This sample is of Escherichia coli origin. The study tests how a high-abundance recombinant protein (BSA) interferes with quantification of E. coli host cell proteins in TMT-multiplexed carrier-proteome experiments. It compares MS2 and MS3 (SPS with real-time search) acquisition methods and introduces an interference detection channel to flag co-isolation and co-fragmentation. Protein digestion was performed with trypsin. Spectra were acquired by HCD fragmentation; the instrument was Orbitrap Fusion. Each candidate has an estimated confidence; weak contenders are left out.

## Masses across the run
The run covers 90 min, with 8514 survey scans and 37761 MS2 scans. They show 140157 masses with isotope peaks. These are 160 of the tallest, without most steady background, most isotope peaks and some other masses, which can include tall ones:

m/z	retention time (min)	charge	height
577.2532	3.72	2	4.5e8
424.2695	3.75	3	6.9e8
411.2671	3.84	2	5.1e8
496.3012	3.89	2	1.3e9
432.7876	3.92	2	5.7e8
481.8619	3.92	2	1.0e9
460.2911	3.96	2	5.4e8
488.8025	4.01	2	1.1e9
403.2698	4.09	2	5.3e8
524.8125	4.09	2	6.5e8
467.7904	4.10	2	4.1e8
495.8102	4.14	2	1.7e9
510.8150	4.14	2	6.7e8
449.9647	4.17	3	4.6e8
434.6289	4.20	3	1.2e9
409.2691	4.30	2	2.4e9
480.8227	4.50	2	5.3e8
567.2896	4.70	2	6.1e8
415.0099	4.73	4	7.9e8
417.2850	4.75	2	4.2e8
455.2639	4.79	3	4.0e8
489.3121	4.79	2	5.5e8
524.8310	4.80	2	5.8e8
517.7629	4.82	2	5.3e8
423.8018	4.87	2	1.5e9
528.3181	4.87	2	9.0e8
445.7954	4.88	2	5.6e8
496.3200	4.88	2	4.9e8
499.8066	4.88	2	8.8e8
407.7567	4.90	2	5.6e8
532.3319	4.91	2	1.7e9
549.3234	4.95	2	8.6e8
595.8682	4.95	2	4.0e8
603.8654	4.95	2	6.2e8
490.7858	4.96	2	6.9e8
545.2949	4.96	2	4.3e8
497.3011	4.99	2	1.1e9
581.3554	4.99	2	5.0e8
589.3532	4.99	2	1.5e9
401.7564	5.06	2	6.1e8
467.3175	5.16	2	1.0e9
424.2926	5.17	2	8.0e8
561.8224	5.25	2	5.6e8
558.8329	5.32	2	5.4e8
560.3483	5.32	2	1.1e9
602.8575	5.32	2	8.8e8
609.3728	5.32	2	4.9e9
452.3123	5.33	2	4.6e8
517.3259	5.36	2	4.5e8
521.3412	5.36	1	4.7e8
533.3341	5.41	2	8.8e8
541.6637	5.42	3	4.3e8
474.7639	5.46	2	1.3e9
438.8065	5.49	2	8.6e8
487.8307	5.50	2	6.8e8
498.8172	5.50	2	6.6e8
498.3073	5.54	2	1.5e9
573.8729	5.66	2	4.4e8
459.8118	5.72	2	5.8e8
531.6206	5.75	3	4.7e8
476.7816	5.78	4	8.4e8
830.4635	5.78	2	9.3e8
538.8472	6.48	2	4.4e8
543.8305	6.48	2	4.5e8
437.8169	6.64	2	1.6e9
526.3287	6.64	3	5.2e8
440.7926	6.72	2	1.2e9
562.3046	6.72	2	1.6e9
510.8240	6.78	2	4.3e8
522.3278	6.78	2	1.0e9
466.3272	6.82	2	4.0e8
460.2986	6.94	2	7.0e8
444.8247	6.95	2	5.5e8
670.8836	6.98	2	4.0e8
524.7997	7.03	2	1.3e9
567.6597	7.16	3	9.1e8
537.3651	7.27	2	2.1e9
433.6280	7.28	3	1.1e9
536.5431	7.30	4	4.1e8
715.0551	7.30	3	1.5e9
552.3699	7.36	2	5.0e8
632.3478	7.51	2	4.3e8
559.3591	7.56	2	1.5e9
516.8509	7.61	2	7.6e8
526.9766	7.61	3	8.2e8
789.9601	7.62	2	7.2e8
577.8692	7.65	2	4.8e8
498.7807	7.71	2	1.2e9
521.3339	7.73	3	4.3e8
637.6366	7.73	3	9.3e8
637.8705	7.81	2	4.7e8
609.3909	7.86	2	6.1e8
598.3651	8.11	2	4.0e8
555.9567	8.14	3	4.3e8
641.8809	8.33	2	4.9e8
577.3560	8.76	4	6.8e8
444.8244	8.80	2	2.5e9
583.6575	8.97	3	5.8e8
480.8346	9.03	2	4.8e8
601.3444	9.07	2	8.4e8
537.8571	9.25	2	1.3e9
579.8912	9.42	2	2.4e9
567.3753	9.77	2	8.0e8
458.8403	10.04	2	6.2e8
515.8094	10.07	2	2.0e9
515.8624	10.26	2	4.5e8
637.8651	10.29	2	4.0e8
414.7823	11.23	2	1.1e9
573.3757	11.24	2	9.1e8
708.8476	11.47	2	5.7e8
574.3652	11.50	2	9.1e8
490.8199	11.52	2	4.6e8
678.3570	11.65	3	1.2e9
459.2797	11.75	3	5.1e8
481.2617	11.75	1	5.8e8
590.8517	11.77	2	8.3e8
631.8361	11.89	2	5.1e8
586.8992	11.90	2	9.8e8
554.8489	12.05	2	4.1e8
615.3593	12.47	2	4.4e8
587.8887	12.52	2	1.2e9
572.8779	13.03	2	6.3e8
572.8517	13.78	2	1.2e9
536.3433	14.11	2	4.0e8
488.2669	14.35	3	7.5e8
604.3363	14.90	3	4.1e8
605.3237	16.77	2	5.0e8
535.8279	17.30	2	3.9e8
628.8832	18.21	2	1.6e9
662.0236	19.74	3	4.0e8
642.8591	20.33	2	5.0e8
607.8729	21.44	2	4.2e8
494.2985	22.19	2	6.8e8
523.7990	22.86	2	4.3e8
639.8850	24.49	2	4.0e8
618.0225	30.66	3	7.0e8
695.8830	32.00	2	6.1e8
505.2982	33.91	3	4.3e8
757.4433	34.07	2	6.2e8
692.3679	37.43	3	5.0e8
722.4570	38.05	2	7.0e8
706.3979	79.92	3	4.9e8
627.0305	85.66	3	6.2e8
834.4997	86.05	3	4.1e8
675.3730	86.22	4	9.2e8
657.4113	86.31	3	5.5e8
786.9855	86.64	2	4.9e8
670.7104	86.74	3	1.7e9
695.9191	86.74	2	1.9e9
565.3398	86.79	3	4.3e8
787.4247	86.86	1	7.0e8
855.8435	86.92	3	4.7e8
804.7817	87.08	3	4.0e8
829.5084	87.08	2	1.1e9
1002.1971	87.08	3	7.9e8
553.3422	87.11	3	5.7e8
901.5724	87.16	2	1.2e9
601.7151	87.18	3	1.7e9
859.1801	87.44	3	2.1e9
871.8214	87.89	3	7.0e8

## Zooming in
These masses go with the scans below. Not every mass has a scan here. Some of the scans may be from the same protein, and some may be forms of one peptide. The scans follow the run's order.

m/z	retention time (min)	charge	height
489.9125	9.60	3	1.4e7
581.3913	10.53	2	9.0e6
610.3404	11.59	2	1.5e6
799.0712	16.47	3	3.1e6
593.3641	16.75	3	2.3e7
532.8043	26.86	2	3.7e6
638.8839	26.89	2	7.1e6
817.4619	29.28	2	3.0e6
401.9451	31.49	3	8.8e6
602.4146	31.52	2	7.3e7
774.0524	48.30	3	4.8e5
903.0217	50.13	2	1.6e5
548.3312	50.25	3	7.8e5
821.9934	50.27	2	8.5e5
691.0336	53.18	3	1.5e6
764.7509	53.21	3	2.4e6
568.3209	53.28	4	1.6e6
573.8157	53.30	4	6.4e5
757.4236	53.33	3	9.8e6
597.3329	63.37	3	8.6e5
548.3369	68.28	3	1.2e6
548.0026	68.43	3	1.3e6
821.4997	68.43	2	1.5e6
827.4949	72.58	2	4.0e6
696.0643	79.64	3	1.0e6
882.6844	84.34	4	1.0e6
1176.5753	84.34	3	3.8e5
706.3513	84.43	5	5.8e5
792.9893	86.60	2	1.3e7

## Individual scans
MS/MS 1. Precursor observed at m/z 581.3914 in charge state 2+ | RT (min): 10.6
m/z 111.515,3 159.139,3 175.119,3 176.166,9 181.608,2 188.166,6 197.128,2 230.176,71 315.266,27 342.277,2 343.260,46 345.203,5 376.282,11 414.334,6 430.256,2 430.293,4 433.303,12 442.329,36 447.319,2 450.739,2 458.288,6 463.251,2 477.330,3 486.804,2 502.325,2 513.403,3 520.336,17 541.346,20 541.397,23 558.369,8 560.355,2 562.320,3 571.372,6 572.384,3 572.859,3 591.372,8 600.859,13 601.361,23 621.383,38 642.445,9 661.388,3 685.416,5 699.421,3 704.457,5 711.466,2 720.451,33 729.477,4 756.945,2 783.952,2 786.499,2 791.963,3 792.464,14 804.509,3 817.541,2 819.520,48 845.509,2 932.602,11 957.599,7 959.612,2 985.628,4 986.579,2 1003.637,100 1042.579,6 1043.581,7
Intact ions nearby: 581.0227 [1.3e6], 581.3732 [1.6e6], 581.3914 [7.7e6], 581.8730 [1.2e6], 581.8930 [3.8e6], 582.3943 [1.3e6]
Potential peptides:
1. (+229.16)-IVVTSGK(+229.16) | 0.99
Source protein: Septum site-determining protein MinD (minD, P0AEZ5)
Peak identities:
315.266  a(1)
343.260  b(1)
376.282  y(1)
414.334  a(2)
433.303  y(2)
442.329  b(2)
502.325  y(3)-H2O
513.403  a(3)
520.336  y(3)
541.397  b(3)
572.384  p-H2O²⁺
621.383  y(4)
642.445  b(4)
711.466  b(5)-H2O
720.451  y(5)
729.477  b(5)
786.499  b(6)
819.520  y(6)

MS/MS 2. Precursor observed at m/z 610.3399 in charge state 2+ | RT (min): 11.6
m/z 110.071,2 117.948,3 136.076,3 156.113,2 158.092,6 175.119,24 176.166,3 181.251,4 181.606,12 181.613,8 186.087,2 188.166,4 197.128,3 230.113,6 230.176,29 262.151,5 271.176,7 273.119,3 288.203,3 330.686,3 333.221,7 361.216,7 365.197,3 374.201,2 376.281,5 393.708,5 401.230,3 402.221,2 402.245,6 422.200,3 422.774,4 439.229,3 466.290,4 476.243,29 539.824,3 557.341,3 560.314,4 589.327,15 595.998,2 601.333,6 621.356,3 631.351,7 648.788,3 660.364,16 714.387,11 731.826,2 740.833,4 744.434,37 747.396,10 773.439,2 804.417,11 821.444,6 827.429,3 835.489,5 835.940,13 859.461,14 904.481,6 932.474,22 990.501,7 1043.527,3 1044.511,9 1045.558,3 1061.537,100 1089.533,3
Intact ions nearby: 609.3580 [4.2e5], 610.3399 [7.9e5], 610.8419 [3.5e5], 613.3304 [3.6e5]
Potential peptides:
1. (+229.16)-MDLASGQIR | 0.99
Source protein: Tol-Pal system protein TolB (tolB, P0A857)
Peak identities:
158.092  y(1)-NH3
175.119  y(1)
186.087  GQ internal
271.176  y(2)-NH3
273.119  SGQ internal
288.203  y(2)
333.221  a(1)
361.216  b(1)
476.243  b(2)
560.314  y(5)
589.327  b(3)
601.333  p-H2O²⁺
631.351  y(6)
660.364  b(4)
744.434  y(7)
747.396  b(5)
804.417  b(6)
859.461  y(8)
904.481  a(7)
932.474  b(7)
1045.558  b(8)

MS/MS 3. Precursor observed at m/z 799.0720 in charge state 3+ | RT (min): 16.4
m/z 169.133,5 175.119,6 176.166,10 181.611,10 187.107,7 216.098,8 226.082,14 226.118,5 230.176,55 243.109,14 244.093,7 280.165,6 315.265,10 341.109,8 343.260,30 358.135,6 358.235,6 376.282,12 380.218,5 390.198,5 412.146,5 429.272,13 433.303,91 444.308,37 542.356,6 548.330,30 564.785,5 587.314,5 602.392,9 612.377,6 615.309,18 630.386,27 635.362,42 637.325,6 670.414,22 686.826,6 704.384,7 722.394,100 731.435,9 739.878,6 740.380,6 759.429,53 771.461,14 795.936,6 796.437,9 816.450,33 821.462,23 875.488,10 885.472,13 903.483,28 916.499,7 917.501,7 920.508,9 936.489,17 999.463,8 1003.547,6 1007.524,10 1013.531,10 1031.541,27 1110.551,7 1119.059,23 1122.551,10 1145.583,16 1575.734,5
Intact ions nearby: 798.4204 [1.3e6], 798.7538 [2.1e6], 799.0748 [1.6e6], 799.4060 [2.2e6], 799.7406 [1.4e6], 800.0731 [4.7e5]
Potential peptides:
1. (+229.16)-ITWEGSQNQDADVSSDGK(+229.16) | 0.99
Source protein: Tol-Pal system protein TolB (tolB, P0A857)
Peak identities:
187.107  VS internal
216.098  SQ internal
243.109  QN internal
244.093  QD internal
315.265  a(1)
343.260  b(1)
358.135  NQD internal
376.282  y(1)
433.303  y(2)
444.308  b(2)
548.330  y(3)
602.392  a(3)
612.377  b(3)-H2O
630.386  b(3)
635.362  y(4)
704.384  y(5)-H2O
722.394  y(5)
731.435  a(4)
759.429  b(4)
816.450  b(5)
821.462  y(6)
875.488  a(6)
885.472  b(6)-H2O
903.483  b(6)
936.489  y(7)
1003.547  a(7)
1007.524  y(8)
1013.531  b(7)-H2O
1031.541  b(7)
1122.551  y(9)
1145.583  b(8)

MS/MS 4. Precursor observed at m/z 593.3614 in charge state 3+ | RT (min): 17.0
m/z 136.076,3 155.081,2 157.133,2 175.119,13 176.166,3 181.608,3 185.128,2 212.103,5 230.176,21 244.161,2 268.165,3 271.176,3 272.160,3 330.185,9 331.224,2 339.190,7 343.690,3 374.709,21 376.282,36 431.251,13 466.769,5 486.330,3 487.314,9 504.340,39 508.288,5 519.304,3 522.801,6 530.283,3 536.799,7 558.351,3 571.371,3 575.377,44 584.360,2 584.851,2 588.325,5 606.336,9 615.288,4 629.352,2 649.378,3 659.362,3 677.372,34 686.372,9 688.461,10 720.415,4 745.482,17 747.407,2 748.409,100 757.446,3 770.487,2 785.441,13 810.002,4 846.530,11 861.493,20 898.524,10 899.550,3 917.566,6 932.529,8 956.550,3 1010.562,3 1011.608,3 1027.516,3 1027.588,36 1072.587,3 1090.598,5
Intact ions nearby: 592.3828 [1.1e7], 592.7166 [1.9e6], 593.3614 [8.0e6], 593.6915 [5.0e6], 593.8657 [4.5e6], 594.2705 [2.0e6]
Potential peptides:
1. (+229.16)-TTSSAAIATGLAQK(+229.16) | 0.99
Source protein: Septum site-determining protein MinD (minD, P0AEZ5)
Peak identities:
157.133  AI-CO internal
185.128  AI internal
244.161  y(2)-NH3²⁺
272.160  TGL internal
331.224  b(1)
376.282  y(1)
486.330  y(2)-H2O
487.314  y(2)-NH3
504.340  y(2)
519.304  b(3)
558.351  y(3)-NH3
575.377  y(3)
588.325  b(4)-H2O
606.336  b(4)
649.378  a(5)
659.362  b(5)-H2O
677.372  b(5)
688.461  y(4)
720.415  a(6)
745.482  y(5)
748.409  b(6)
846.530  y(6)
861.493  b(7)
899.550  y(7)-H2O
917.566  y(7)
932.529  b(8)
1072.587  b(10)-H2O
1090.598  b(10)

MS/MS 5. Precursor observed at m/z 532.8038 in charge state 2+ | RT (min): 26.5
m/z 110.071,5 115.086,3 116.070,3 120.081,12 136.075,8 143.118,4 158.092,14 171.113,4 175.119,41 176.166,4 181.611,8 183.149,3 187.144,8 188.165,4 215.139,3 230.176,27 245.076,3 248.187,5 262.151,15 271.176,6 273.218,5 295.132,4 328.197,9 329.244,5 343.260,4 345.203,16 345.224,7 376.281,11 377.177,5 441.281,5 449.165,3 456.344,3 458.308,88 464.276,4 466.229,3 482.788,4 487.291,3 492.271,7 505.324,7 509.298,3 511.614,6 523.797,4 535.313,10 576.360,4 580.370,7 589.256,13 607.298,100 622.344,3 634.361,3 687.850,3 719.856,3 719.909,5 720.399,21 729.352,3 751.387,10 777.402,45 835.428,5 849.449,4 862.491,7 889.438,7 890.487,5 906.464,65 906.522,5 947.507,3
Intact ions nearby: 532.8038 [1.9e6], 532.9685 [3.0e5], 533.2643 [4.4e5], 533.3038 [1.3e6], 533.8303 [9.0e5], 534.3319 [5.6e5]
Potential peptides:
1. (+229.16)-DFDIGLR | 0.98
Source protein: Septum site-determining protein MinD (minD, P0AEZ5)
Peak identities:
120.081  imm. F
143.118  IG-CO internal
158.092  y(1)-NH3
171.113  IG internal
175.119  y(1)
271.176  y(2)-NH3
328.197  y(3)-NH3
345.203  b(1)
345.224  y(3)
441.281  y(4)-NH3
458.308  y(4)
464.276  a(2)
492.271  b(2)
523.797  p-H2O²⁺
607.298  b(3)
720.399  y(6)
777.402  b(5)
862.491  a(6)
890.487  b(6)

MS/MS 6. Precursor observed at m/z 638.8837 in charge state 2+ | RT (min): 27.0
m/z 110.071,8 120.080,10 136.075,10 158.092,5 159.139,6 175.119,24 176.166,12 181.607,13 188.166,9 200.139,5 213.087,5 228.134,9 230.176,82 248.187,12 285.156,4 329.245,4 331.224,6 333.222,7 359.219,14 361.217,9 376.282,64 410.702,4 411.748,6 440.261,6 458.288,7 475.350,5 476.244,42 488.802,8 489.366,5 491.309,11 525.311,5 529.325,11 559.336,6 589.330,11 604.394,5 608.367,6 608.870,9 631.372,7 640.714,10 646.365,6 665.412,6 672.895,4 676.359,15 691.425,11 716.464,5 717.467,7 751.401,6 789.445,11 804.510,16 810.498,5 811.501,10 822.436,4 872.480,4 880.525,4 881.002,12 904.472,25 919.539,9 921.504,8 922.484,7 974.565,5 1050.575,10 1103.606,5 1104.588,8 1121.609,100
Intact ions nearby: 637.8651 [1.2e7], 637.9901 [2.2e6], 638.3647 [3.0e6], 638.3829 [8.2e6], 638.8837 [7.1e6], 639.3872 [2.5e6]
Potential peptides: no peptide assigned

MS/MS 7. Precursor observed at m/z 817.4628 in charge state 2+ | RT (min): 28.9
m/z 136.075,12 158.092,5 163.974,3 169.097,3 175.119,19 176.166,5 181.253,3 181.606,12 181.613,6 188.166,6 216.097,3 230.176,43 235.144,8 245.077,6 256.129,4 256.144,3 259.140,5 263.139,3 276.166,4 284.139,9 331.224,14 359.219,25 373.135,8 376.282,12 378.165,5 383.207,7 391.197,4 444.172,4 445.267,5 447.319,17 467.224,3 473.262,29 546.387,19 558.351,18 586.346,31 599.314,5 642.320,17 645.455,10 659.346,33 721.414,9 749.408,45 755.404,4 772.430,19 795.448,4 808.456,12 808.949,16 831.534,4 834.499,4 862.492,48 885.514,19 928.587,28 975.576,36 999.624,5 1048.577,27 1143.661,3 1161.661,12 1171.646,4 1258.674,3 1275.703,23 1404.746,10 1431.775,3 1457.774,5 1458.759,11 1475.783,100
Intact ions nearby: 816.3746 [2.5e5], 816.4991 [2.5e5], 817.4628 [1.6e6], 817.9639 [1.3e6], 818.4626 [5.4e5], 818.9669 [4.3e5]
Potential peptides:
1. (+229.16)-ENLYILPASQTR | 0.99
Source protein: Septum site-determining protein MinD (minD, P0AEZ5)
Peak identities:
136.075  imm. Y
158.092  y(1)-NH3
169.097  PA internal
175.119  y(1)
216.097  SQ internal
256.129  PAS internal
259.140  y(2)-NH3
276.166  y(2)
391.197  NLY internal
642.320  y(6)-NH3
659.346  y(6)
749.408  b(4)
755.404  y(7)-NH3
772.430  y(7)
808.456  p-H2O²⁺
808.949  p-NH3²⁺
862.492  b(5)
885.514  y(8)
975.576  b(6)
1048.577  y(9)
1143.661  b(8)
1161.661  y(10)
1258.674  y(11)-NH3
1275.703  y(11)

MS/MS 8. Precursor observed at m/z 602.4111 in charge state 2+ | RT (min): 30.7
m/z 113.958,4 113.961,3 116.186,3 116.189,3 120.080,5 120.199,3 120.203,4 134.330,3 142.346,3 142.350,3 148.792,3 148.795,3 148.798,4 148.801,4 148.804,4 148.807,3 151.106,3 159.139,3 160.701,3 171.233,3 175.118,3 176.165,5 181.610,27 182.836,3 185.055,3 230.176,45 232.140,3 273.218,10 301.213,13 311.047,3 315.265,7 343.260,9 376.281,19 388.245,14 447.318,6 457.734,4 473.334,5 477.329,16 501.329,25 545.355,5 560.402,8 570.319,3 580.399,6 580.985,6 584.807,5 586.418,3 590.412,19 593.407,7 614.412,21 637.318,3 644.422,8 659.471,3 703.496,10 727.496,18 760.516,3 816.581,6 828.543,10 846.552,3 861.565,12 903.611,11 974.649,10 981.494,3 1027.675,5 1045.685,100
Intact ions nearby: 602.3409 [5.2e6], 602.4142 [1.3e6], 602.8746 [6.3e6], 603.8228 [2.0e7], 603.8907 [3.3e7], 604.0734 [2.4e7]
Potential peptides:
1. (+229.16)-ASLILTK(+229.16) | 0.95
Source protein: Pantothenate kinase (coaA, P0A6I5) (or a close relative)
Peak identities:
273.218  a(1)
301.213  b(1)
376.281  y(1)
388.245  b(2)
473.334  a(3)
477.329  y(2)
501.329  b(3)
586.418  a(4)
590.412  y(3)
593.407  p-H2O²⁺
614.412  b(4)
703.496  y(4)
727.496  b(5)
816.581  y(5)
828.543  b(6)
903.611  y(6)

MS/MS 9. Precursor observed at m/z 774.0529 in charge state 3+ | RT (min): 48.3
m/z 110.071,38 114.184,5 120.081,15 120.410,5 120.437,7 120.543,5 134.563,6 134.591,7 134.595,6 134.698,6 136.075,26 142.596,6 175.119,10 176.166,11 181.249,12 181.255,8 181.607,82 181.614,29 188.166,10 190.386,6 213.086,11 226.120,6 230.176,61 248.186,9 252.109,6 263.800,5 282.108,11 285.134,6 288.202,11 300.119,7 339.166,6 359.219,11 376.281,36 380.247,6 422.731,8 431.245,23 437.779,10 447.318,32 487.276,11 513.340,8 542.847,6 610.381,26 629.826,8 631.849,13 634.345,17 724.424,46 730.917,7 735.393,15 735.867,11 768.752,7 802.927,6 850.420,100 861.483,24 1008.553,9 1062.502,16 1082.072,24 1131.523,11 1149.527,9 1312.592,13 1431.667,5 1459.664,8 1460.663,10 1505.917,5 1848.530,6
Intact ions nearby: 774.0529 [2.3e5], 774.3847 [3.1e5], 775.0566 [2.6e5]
Potential peptides:
1. (+229.16)-EGAFTDPDSYFHNYAK(+229.16) | 0.99
Source protein: Pantothenate kinase (coaA, P0A6I5)
Peak identities:
110.071  imm. H
120.081  imm. F
136.075  imm. Y
213.086  DP internal
252.109  HN internal
282.108  PDS-H2O internal
285.134  FH internal
300.119  PDS internal
359.219  b(1)
376.281  y(1)
422.731  y(5)-NH3²⁺
431.245  y(5)²⁺
447.318  y(2)
487.276  b(3)
610.381  y(3)
629.826  y(8)²⁺
634.345  b(4)
724.424  y(4)
735.393  b(5)
735.867  y(10)²⁺
850.420  b(6)
861.483  y(5)
1008.553  y(6)
1062.502  b(8)
1131.523  b(9)-H2O
1149.527  b(9)
1312.592  b(10)
1431.667  a(11)
1459.664  b(11)
1460.663  b(11) iso1

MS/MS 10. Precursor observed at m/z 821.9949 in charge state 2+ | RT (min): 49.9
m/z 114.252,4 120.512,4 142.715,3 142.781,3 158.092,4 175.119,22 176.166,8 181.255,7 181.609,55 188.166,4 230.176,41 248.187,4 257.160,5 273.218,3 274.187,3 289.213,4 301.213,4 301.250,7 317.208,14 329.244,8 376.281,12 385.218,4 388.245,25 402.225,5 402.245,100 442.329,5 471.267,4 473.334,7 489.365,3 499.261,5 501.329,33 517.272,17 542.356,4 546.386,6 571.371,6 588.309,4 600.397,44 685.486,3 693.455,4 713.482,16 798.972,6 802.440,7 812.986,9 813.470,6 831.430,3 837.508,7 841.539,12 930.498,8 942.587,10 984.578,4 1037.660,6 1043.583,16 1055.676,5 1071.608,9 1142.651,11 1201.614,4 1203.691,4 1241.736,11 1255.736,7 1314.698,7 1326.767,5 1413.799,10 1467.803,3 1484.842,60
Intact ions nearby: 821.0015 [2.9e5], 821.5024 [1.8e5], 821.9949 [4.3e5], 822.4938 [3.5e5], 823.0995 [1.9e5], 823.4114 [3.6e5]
Potential peptides:
1. (+229.16)-SALVIQTLAN(+0.98)GAVR | 0.99
Source protein: Tol-Pal system protein TolB (tolB, P0A857)
Peak identities:
158.092  y(1)-NH3
175.119  y(1)
257.160  y(2)-NH3
274.187  y(2)
317.208  b(1)
385.218  y(4)-NH3
388.245  b(2)
402.245  y(4)
473.334  a(3)
501.329  b(3)
517.272  y(5)
588.309  y(6)
600.397  b(4)
713.482  b(5)
802.440  y(8)
812.986  p-H2O²⁺
813.470  p-NH3²⁺
841.539  b(6)
930.498  y(9)
942.587  b(7)
1037.660  b(8)-H2O
1043.583  y(10)
1055.676  b(8)
1142.651  y(11)
1241.736  b(10)
1255.736  y(12)
1326.767  y(13)

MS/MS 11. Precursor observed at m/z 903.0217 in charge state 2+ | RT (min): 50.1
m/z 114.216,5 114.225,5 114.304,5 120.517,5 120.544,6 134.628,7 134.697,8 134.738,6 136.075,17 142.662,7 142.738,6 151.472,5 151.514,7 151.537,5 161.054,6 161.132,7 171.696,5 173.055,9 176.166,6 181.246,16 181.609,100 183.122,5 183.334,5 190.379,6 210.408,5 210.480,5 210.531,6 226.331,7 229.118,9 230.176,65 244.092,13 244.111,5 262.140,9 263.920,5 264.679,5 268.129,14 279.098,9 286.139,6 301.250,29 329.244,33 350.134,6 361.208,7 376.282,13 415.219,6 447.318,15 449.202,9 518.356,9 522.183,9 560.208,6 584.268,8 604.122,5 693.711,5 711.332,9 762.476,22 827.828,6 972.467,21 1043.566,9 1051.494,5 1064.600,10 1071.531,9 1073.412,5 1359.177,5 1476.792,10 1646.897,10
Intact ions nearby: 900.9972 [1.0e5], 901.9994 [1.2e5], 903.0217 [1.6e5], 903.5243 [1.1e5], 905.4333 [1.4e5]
Potential peptides:
1. (+229.16)-VPTVDTSNPFAAK(+229.16) | 0.99
Source protein: Probable phosphoribulokinase (prkB, P0AEX5)
Peak identities:
301.250  a(1)
329.244  b(1)
376.282  y(1)
447.318  y(2)
518.356  y(3)
762.476  y(5)
1043.566  b(8)
1064.600  y(8)
1476.792  y(12)

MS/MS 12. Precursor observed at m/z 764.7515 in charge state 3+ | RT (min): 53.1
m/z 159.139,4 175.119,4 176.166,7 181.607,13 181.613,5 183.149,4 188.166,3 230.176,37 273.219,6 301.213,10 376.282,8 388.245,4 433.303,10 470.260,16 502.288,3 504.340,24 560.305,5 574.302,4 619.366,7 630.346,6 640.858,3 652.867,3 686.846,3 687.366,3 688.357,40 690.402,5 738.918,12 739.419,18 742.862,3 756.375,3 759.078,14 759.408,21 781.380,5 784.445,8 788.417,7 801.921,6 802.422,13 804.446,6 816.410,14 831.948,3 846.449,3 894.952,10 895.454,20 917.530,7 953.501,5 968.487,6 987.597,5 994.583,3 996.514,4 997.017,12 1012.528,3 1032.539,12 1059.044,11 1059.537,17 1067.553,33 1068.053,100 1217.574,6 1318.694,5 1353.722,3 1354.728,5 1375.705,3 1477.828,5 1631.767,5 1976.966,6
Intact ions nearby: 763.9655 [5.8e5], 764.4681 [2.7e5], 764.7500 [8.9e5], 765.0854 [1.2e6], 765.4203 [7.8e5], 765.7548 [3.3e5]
Potential peptides:
1. (+229.16)-ASNQGEPVILDINADAGK(+229.16) and a sodium ion in place of a proton (+21.982 Da), position not fixed by the fragments | 0.90
Source protein: Septum site-determining protein MinD (minD, P0AEZ5)
Peak identities:
273.219  a(1)
301.213  b(1)
376.282  y(1)
388.245  b(2)
433.303  y(2)
502.288  b(3)
504.340  y(3)
560.305  PVILD(+21.98) internal
619.366  y(4)
630.346  b(4)
640.858  y(10)²⁺
687.366  b(5)
690.402  y(5)
738.918  y(12)²⁺
739.419  y(12)²⁺ iso1
759.078  p-NH3³⁺
759.408  p-NH3³⁺ iso1
788.417  a(6)
804.446  y(6)
816.410  b(6)
831.948  y(14)²⁺
895.454  b(7)-H2O
917.530  y(7)
996.514  y(17)²⁺
1012.528  b(8)
1375.705  b(11)

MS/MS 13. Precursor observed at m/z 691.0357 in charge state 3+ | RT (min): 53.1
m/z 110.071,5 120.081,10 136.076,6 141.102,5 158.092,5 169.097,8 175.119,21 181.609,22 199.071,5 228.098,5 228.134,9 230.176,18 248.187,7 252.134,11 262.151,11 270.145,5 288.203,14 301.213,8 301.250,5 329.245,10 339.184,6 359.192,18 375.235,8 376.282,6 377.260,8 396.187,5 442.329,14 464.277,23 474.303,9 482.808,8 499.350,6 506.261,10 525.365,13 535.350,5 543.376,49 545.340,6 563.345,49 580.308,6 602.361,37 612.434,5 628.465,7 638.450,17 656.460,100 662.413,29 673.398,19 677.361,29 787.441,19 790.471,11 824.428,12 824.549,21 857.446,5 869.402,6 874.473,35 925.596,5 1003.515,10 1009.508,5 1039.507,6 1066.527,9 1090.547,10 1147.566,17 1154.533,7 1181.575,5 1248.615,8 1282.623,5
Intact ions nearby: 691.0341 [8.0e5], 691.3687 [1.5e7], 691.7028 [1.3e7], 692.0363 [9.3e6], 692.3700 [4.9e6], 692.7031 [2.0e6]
Potential peptides:
1. (+229.16)-AYVVQTNGGQFPYELR | 0.99
Source protein: Tol-Pal system protein TolB (tolB, P0A857)
Peak identities:
120.081  imm. F
136.076  imm. Y
158.092  y(1)-NH3
175.119  y(1)
288.203  y(2)
339.184  y(5)²⁺
535.350  a(3)
563.345  b(3)
580.308  y(4)
662.413  b(4)
677.361  y(5)
790.471  b(5)
824.428  y(6)
1009.508  y(8)
1066.527  y(9)

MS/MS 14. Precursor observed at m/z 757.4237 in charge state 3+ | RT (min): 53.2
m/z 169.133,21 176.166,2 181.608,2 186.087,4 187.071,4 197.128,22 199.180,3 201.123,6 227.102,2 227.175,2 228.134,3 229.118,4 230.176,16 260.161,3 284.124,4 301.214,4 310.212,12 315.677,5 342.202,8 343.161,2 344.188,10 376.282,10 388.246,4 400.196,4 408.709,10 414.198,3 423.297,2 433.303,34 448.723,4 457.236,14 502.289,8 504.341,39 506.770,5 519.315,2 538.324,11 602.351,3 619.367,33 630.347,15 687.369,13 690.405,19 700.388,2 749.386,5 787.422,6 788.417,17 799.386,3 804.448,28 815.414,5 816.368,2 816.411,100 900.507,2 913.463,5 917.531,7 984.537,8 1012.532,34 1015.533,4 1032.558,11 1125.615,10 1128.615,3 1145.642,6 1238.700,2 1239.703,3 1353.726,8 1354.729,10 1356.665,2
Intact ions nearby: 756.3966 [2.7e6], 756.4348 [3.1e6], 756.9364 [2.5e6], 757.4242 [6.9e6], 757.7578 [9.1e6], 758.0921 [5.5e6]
Against scan 12, this peptide measures about 21.98 Da lighter. Recurring here: scan 12's b(8), y(1), y(2), y(3), y(4), y(5), y(6) and y(7). Moved by the same mass: scan 12's b(11) to 1353.726.
Potential peptides:
1. (+229.16)-ASNQGEPVILDINADAGK(+229.16) | 0.99
Source protein: Septum site-determining protein MinD (minD, P0AEZ5)
Peak identities:
169.133  PV-CO internal
186.087  QG internal
187.071  GE internal
197.128  PV internal
199.180  IL-CO internal
201.123  LD-CO internal
227.102  EP internal
227.175  IL internal
228.134  IN internal
229.118  LD internal
284.124  GEP internal
301.214  b(1)
310.212  PVI internal
342.202  ILD internal
343.161  DIN internal
376.282  y(1)
388.246  b(2)
414.198  DINA internal
423.297  PVIL internal
433.303  y(2)
502.289  b(3)
504.341  y(3)
538.324  PVILD internal
602.351  a(4)
619.367  y(4)
630.347  b(4)
687.369  b(5)
690.405  y(5)
787.422  y(6)-NH3
788.417  a(6)
799.386  b(6)-NH3
804.448  y(6)
816.411  b(6)
900.507  y(7)-NH3
913.463  b(7)
917.531  y(7)
984.537  a(8)
1012.532  b(8)
1015.533  y(8)-NH3
1032.558  y(8)
1125.615  b(9)
1128.615  y(9)-NH3
1145.642  y(9)
1238.700  b(10)
1239.703  b(10) iso1
1353.726  b(11)
1354.729  b(11) iso1

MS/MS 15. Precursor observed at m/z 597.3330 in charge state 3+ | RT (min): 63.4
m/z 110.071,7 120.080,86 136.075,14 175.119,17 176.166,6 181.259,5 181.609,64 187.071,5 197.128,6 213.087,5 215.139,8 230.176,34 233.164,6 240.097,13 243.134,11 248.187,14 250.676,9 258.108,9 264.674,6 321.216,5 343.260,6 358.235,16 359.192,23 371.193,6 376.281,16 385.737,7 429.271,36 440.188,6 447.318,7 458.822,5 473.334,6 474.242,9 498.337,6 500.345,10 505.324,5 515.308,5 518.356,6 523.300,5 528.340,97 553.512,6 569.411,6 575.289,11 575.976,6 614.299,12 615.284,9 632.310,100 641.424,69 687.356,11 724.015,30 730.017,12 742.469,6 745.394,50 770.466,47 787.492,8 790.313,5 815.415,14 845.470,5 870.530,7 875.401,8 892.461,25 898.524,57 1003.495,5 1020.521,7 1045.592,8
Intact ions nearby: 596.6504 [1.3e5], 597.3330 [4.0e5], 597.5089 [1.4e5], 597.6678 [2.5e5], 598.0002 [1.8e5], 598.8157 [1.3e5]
Potential peptides:
1. (+229.16)-QAVLEQFLGTNGQR | 0.99
Source protein: Pantothenate kinase (coaA, P0A6I5)
Peak identities:
120.080  imm. F
175.119  y(1)
215.139  LE-CO internal
240.097  EQ-H2O internal
243.134  LE internal
258.108  EQ internal
358.235  b(1)
371.193  LEQ internal
429.271  b(2)
474.242  y(4)
500.345  a(3)
528.340  b(3)
575.289  y(5)
614.299  y(6)-H2O
615.284  y(6)-NH3
632.310  y(6)
641.424  b(4)
742.469  a(5)
745.394  y(7)
770.466  b(5)
870.530  a(6)
892.461  y(8)
898.524  b(6)
1003.495  y(9)-NH3
1020.521  y(9)
1045.592  b(7)

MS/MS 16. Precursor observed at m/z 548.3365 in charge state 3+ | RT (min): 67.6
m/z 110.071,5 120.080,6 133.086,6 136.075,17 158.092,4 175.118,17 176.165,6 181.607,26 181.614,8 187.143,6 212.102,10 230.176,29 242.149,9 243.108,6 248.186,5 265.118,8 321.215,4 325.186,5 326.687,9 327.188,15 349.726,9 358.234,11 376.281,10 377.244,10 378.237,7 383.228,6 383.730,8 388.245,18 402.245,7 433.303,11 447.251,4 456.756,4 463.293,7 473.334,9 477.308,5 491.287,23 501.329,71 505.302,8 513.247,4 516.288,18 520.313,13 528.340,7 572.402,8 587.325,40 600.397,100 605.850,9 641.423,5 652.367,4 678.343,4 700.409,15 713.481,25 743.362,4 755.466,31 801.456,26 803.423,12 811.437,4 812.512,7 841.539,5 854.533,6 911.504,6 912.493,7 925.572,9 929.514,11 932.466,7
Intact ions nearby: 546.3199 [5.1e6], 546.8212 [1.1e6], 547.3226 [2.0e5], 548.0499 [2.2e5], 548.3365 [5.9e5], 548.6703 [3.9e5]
Potential peptides:
1. (+229.16)-SALVIQTLANGAVR at M+1 | 0.99
Source protein: Tol-Pal system protein TolB (tolB, P0A857)
Peak identities:
158.092  y(1)-NH3
175.118  y(1)
242.149  IQ internal
243.108  ANG internal
402.245  y(4)
516.288  y(5)
587.325  y(6)
600.397  b(4)
700.409  y(7)
713.481  b(5)
801.456  y(8)
841.539  b(6)
911.504  y(9)-H2O
912.493  y(9)-NH3
929.514  y(9)

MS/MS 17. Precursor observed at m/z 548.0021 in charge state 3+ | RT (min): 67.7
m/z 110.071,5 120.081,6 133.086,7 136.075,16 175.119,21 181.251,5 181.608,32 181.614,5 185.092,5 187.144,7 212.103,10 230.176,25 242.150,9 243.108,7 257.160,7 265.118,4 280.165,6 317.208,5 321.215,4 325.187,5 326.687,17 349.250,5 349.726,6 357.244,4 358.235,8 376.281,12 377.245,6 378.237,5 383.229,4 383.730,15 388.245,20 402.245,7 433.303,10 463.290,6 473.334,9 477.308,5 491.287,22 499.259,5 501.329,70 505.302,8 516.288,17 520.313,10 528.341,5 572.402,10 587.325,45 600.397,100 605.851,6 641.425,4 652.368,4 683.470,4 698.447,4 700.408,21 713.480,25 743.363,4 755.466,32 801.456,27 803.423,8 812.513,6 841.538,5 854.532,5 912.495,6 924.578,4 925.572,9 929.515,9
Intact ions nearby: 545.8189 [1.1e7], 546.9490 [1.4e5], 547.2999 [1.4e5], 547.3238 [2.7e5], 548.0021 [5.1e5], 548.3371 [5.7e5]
Against scan 10, this peptide measures about 0.99 Da lighter. Recurring here: scan 10's b(4), b(5), b(6), y(1) and y(4). Moved by the same mass: scan 10's y(5) to 516.288, y(6) to 587.325, y(8) to 801.456, y(9) to 929.515.
Potential peptides:
1. (+229.16)-SALVIQTLANGAVR | 0.99
Source protein: Tol-Pal system protein TolB (tolB, P0A857)
Peak identities:
175.119  y(1)
242.150  IQ internal
243.108  ANG internal
257.160  y(2)-NH3
402.245  y(4)
499.259  y(5)-NH3
516.288  y(5)
587.325  y(6)
600.397  b(4)
700.408  y(7)
713.480  b(5)
801.456  y(8)
841.538  b(6)
912.495  y(9)-NH3
924.578  b(7)-H2O
929.515  y(9)

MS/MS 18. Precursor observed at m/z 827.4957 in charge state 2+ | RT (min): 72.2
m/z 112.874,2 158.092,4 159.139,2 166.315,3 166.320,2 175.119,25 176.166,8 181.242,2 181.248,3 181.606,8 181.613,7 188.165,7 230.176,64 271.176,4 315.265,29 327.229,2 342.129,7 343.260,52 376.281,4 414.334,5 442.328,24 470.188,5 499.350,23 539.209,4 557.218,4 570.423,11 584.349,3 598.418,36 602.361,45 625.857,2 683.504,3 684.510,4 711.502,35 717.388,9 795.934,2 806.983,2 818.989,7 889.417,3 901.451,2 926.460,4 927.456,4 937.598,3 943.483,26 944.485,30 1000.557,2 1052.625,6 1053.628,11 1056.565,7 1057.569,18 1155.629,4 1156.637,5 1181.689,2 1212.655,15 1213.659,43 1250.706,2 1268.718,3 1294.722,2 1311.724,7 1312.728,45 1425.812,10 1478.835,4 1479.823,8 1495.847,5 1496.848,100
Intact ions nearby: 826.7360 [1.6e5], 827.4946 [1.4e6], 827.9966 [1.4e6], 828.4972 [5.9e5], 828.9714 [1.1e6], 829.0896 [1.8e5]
Potential peptides:
1. (+229.16)-LVGVIPEDQSVLR | 0.99
Source protein: Septum site-determining protein MinD (minD, P0AEZ5)
Peak identities:
158.092  y(1)-NH3
175.119  y(1)
271.176  y(2)-NH3
315.265  a(1)
342.129  PED internal
343.260  b(1)
414.334  a(2)
442.328  b(2)
470.188  PEDQ internal
499.350  b(3)
557.218  PEDQS internal
584.349  y(5)-H2O
598.418  b(4)
602.361  y(5)
683.504  a(5)
711.502  b(5)
717.388  y(6)
818.989  p-NH3²⁺
926.460  y(8)-NH3
927.456  y(8)-NH3 iso1
937.598  b(7)
943.483  y(8)
944.485  y(8) iso1
1052.625  b(8)
1056.565  y(9)
1155.629  y(10)
1156.637  y(10) iso1
1212.655  y(11)
1250.706  b(10)-NH3
1294.722  y(12)-NH3
1311.724  y(12)

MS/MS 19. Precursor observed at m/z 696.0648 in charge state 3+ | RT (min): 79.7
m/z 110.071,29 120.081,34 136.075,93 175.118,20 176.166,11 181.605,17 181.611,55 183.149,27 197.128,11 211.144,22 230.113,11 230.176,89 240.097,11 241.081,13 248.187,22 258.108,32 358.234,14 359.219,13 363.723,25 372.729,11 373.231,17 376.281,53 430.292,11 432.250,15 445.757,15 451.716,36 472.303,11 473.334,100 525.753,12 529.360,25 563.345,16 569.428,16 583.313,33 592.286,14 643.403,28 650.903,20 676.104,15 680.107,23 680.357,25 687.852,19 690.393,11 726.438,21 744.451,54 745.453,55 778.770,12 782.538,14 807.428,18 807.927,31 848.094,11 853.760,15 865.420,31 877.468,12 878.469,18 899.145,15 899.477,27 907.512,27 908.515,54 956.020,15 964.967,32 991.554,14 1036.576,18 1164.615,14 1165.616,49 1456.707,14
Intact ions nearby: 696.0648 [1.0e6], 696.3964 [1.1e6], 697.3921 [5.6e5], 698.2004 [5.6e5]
Potential peptides:
1. (+229.16)-HYQDEFAAIPLVPK(+229.16) | 0.90
Source protein: Cell division protein DedD (dedD, P09549)
Peak identities:
110.071  imm. H
120.081  imm. F
136.075  imm. Y
376.281  y(1)
451.716  b(5)²⁺
473.334  y(2)
690.393  p-NH3³⁺
782.538  y(5)
807.428  b(12)²⁺
807.927  b(12)²⁺ iso1

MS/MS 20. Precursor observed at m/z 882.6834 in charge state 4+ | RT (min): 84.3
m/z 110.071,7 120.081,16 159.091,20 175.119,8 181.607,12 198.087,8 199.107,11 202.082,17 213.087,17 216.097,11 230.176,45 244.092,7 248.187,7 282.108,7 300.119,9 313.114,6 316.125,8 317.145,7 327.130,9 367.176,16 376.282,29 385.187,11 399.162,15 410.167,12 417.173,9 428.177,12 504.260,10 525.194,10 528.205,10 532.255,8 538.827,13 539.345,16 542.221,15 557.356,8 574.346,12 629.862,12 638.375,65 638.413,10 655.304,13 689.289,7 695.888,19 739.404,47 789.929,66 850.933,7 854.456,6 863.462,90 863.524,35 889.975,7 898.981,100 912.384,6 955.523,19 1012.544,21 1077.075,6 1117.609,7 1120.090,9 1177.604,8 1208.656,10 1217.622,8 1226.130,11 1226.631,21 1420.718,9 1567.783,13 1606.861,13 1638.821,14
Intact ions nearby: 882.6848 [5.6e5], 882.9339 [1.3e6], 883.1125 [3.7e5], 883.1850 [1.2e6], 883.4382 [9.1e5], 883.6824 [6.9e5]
Potential peptides:
1. SNNTEPTWFPDSQNLAFTSDQAGRPQVYK(+229.16) | 0.99
Source protein: Tol-Pal system protein TolB (tolB, P0A857)
Peak identities:
120.081  imm. F
159.091  imm. W
198.087  NT-H2O internal
199.107  PT internal
202.082  b(2)
213.087  PD internal
216.097  NT internal
244.092  DQ internal
282.108  PDS-H2O internal
300.119  PDS internal
316.125  b(3)
367.176  PTW-H2O internal
385.187  PTW internal
399.162  b(4)-H2O
417.173  b(4)
428.177  PDSQ internal
528.205  b(5)-H2O
532.255  PTWF internal
538.827  y(7)²⁺
539.345  y(2)
542.221  PDSQN internal
574.346  y(8)²⁺
629.862  y(9)-NH3²⁺
638.375  y(9)²⁺
638.413  y(3)
655.304  PDSQNL internal
695.888  y(10)²⁺
739.404  y(11)²⁺
789.929  y(12)²⁺
854.456  y(13)-H2O²⁺
863.462  y(13)²⁺
863.524  y(5)
889.975  y(14)-H2O²⁺
898.981  y(14)²⁺
912.384  b(8)-H2O
955.523  y(15)²⁺
1012.544  y(16)²⁺
1120.090  y(18)²⁺
1177.604  y(19)²⁺
1217.622  y(20)-NH3²⁺
1226.130  y(20)²⁺
1226.631  y(20)²⁺ iso1

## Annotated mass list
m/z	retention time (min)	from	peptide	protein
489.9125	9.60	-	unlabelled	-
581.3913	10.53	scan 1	(+229.16)-IVVTSGK(+229.16)	minD
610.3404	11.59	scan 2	(+229.16)-MDLASGQIR	tolB
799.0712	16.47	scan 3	(+229.16)-ITWEGSQNQDADVSSDGK(+229.16)	tolB
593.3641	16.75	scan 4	(+229.16)-TTSSAAIATGLAQK(+229.16)	minD
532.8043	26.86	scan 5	(+229.16)-DFDIGLR	minD
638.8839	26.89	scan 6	unlabelled	-
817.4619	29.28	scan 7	(+229.16)-ENLYILPASQTR	minD
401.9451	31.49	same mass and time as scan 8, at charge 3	(+229.16)-ASLILTK(+229.16)	coaA (or a close relative)
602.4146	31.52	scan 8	(+229.16)-ASLILTK(+229.16)	coaA (or a close relative)
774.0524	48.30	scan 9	(+229.16)-EGAFTDPDSYFHNYAK(+229.16)	coaA
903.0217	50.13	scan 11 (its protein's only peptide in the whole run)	(+229.16)-VPTVDTSNPFAAK(+229.16)	prkB (rests on one peptide)
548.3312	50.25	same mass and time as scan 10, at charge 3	(+229.16)-SALVIQTLAN(+0.98)GAVR	tolB
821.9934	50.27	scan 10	(+229.16)-SALVIQTLAN(+0.98)GAVR	tolB
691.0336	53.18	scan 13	(+229.16)-AYVVQTNGGQFPYELR	tolB
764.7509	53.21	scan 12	(+229.16)-ASNQGEPVILDINADAGK(+229.16) plus a sodium ion in place of a proton (+21.982 Da), site not determined	minD
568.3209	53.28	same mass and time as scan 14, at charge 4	(+229.16)-ASNQGEPVILDINADAGK(+229.16)	minD
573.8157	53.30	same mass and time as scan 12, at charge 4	(+229.16)-ASNQGEPVILDINADAGK(+229.16) and a sodium ion in place of a proton (+21.982 Da), position not fixed by the fragments	minD
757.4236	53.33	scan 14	(+229.16)-ASNQGEPVILDINADAGK(+229.16)	minD
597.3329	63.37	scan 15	(+229.16)-QAVLEQFLGTNGQR	coaA
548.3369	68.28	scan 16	(+229.16)-SALVIQTLANGAVR at M+1	tolB
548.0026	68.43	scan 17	(+229.16)-SALVIQTLANGAVR	tolB
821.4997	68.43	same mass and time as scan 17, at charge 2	(+229.16)-SALVIQTLANGAVR	tolB
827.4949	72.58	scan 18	(+229.16)-LVGVIPEDQSVLR	minD
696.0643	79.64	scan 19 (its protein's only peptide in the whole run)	(+229.16)-HYQDEFAAIPLVPK(+229.16)	dedD (rests on one peptide)
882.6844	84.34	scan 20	SNNTEPTWFPDSQNLAFTSDQAGRPQVYK(+229.16)	tolB
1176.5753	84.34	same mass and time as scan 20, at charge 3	SNNTEPTWFPDSQNLAFTSDQAGRPQVYK(+229.16)	tolB
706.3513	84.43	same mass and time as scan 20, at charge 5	SNNTEPTWFPDSQNLAFTSDQAGRPQVYK(+229.16)	tolB
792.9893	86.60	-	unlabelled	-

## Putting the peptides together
- Scans 1, 4, 5, 7, 12, 14 and 18: 6 peptides of Septum site-determining protein MinD (minD, P0AEZ5). These scans cover residues 5-11, 17-30, 38-44, 81-92 and 207-237 of its 270 residues.
- Scans 2, 3, 10, 13, 16, 17 and 20: 5 peptides of Tol-Pal system protein TolB (tolB, P0A857). These scans cover residues 168-183, 224-237, 273-281, 288-316 and 327-344 of its 430 residues.
- Scans 8, 9 and 15: 3 peptides of Pantothenate kinase (coaA, P0A6I5). These scans cover residues 73-86, 249-264 and 297-303 of its 316 residues. 1 of the peptides could also come from a close relative.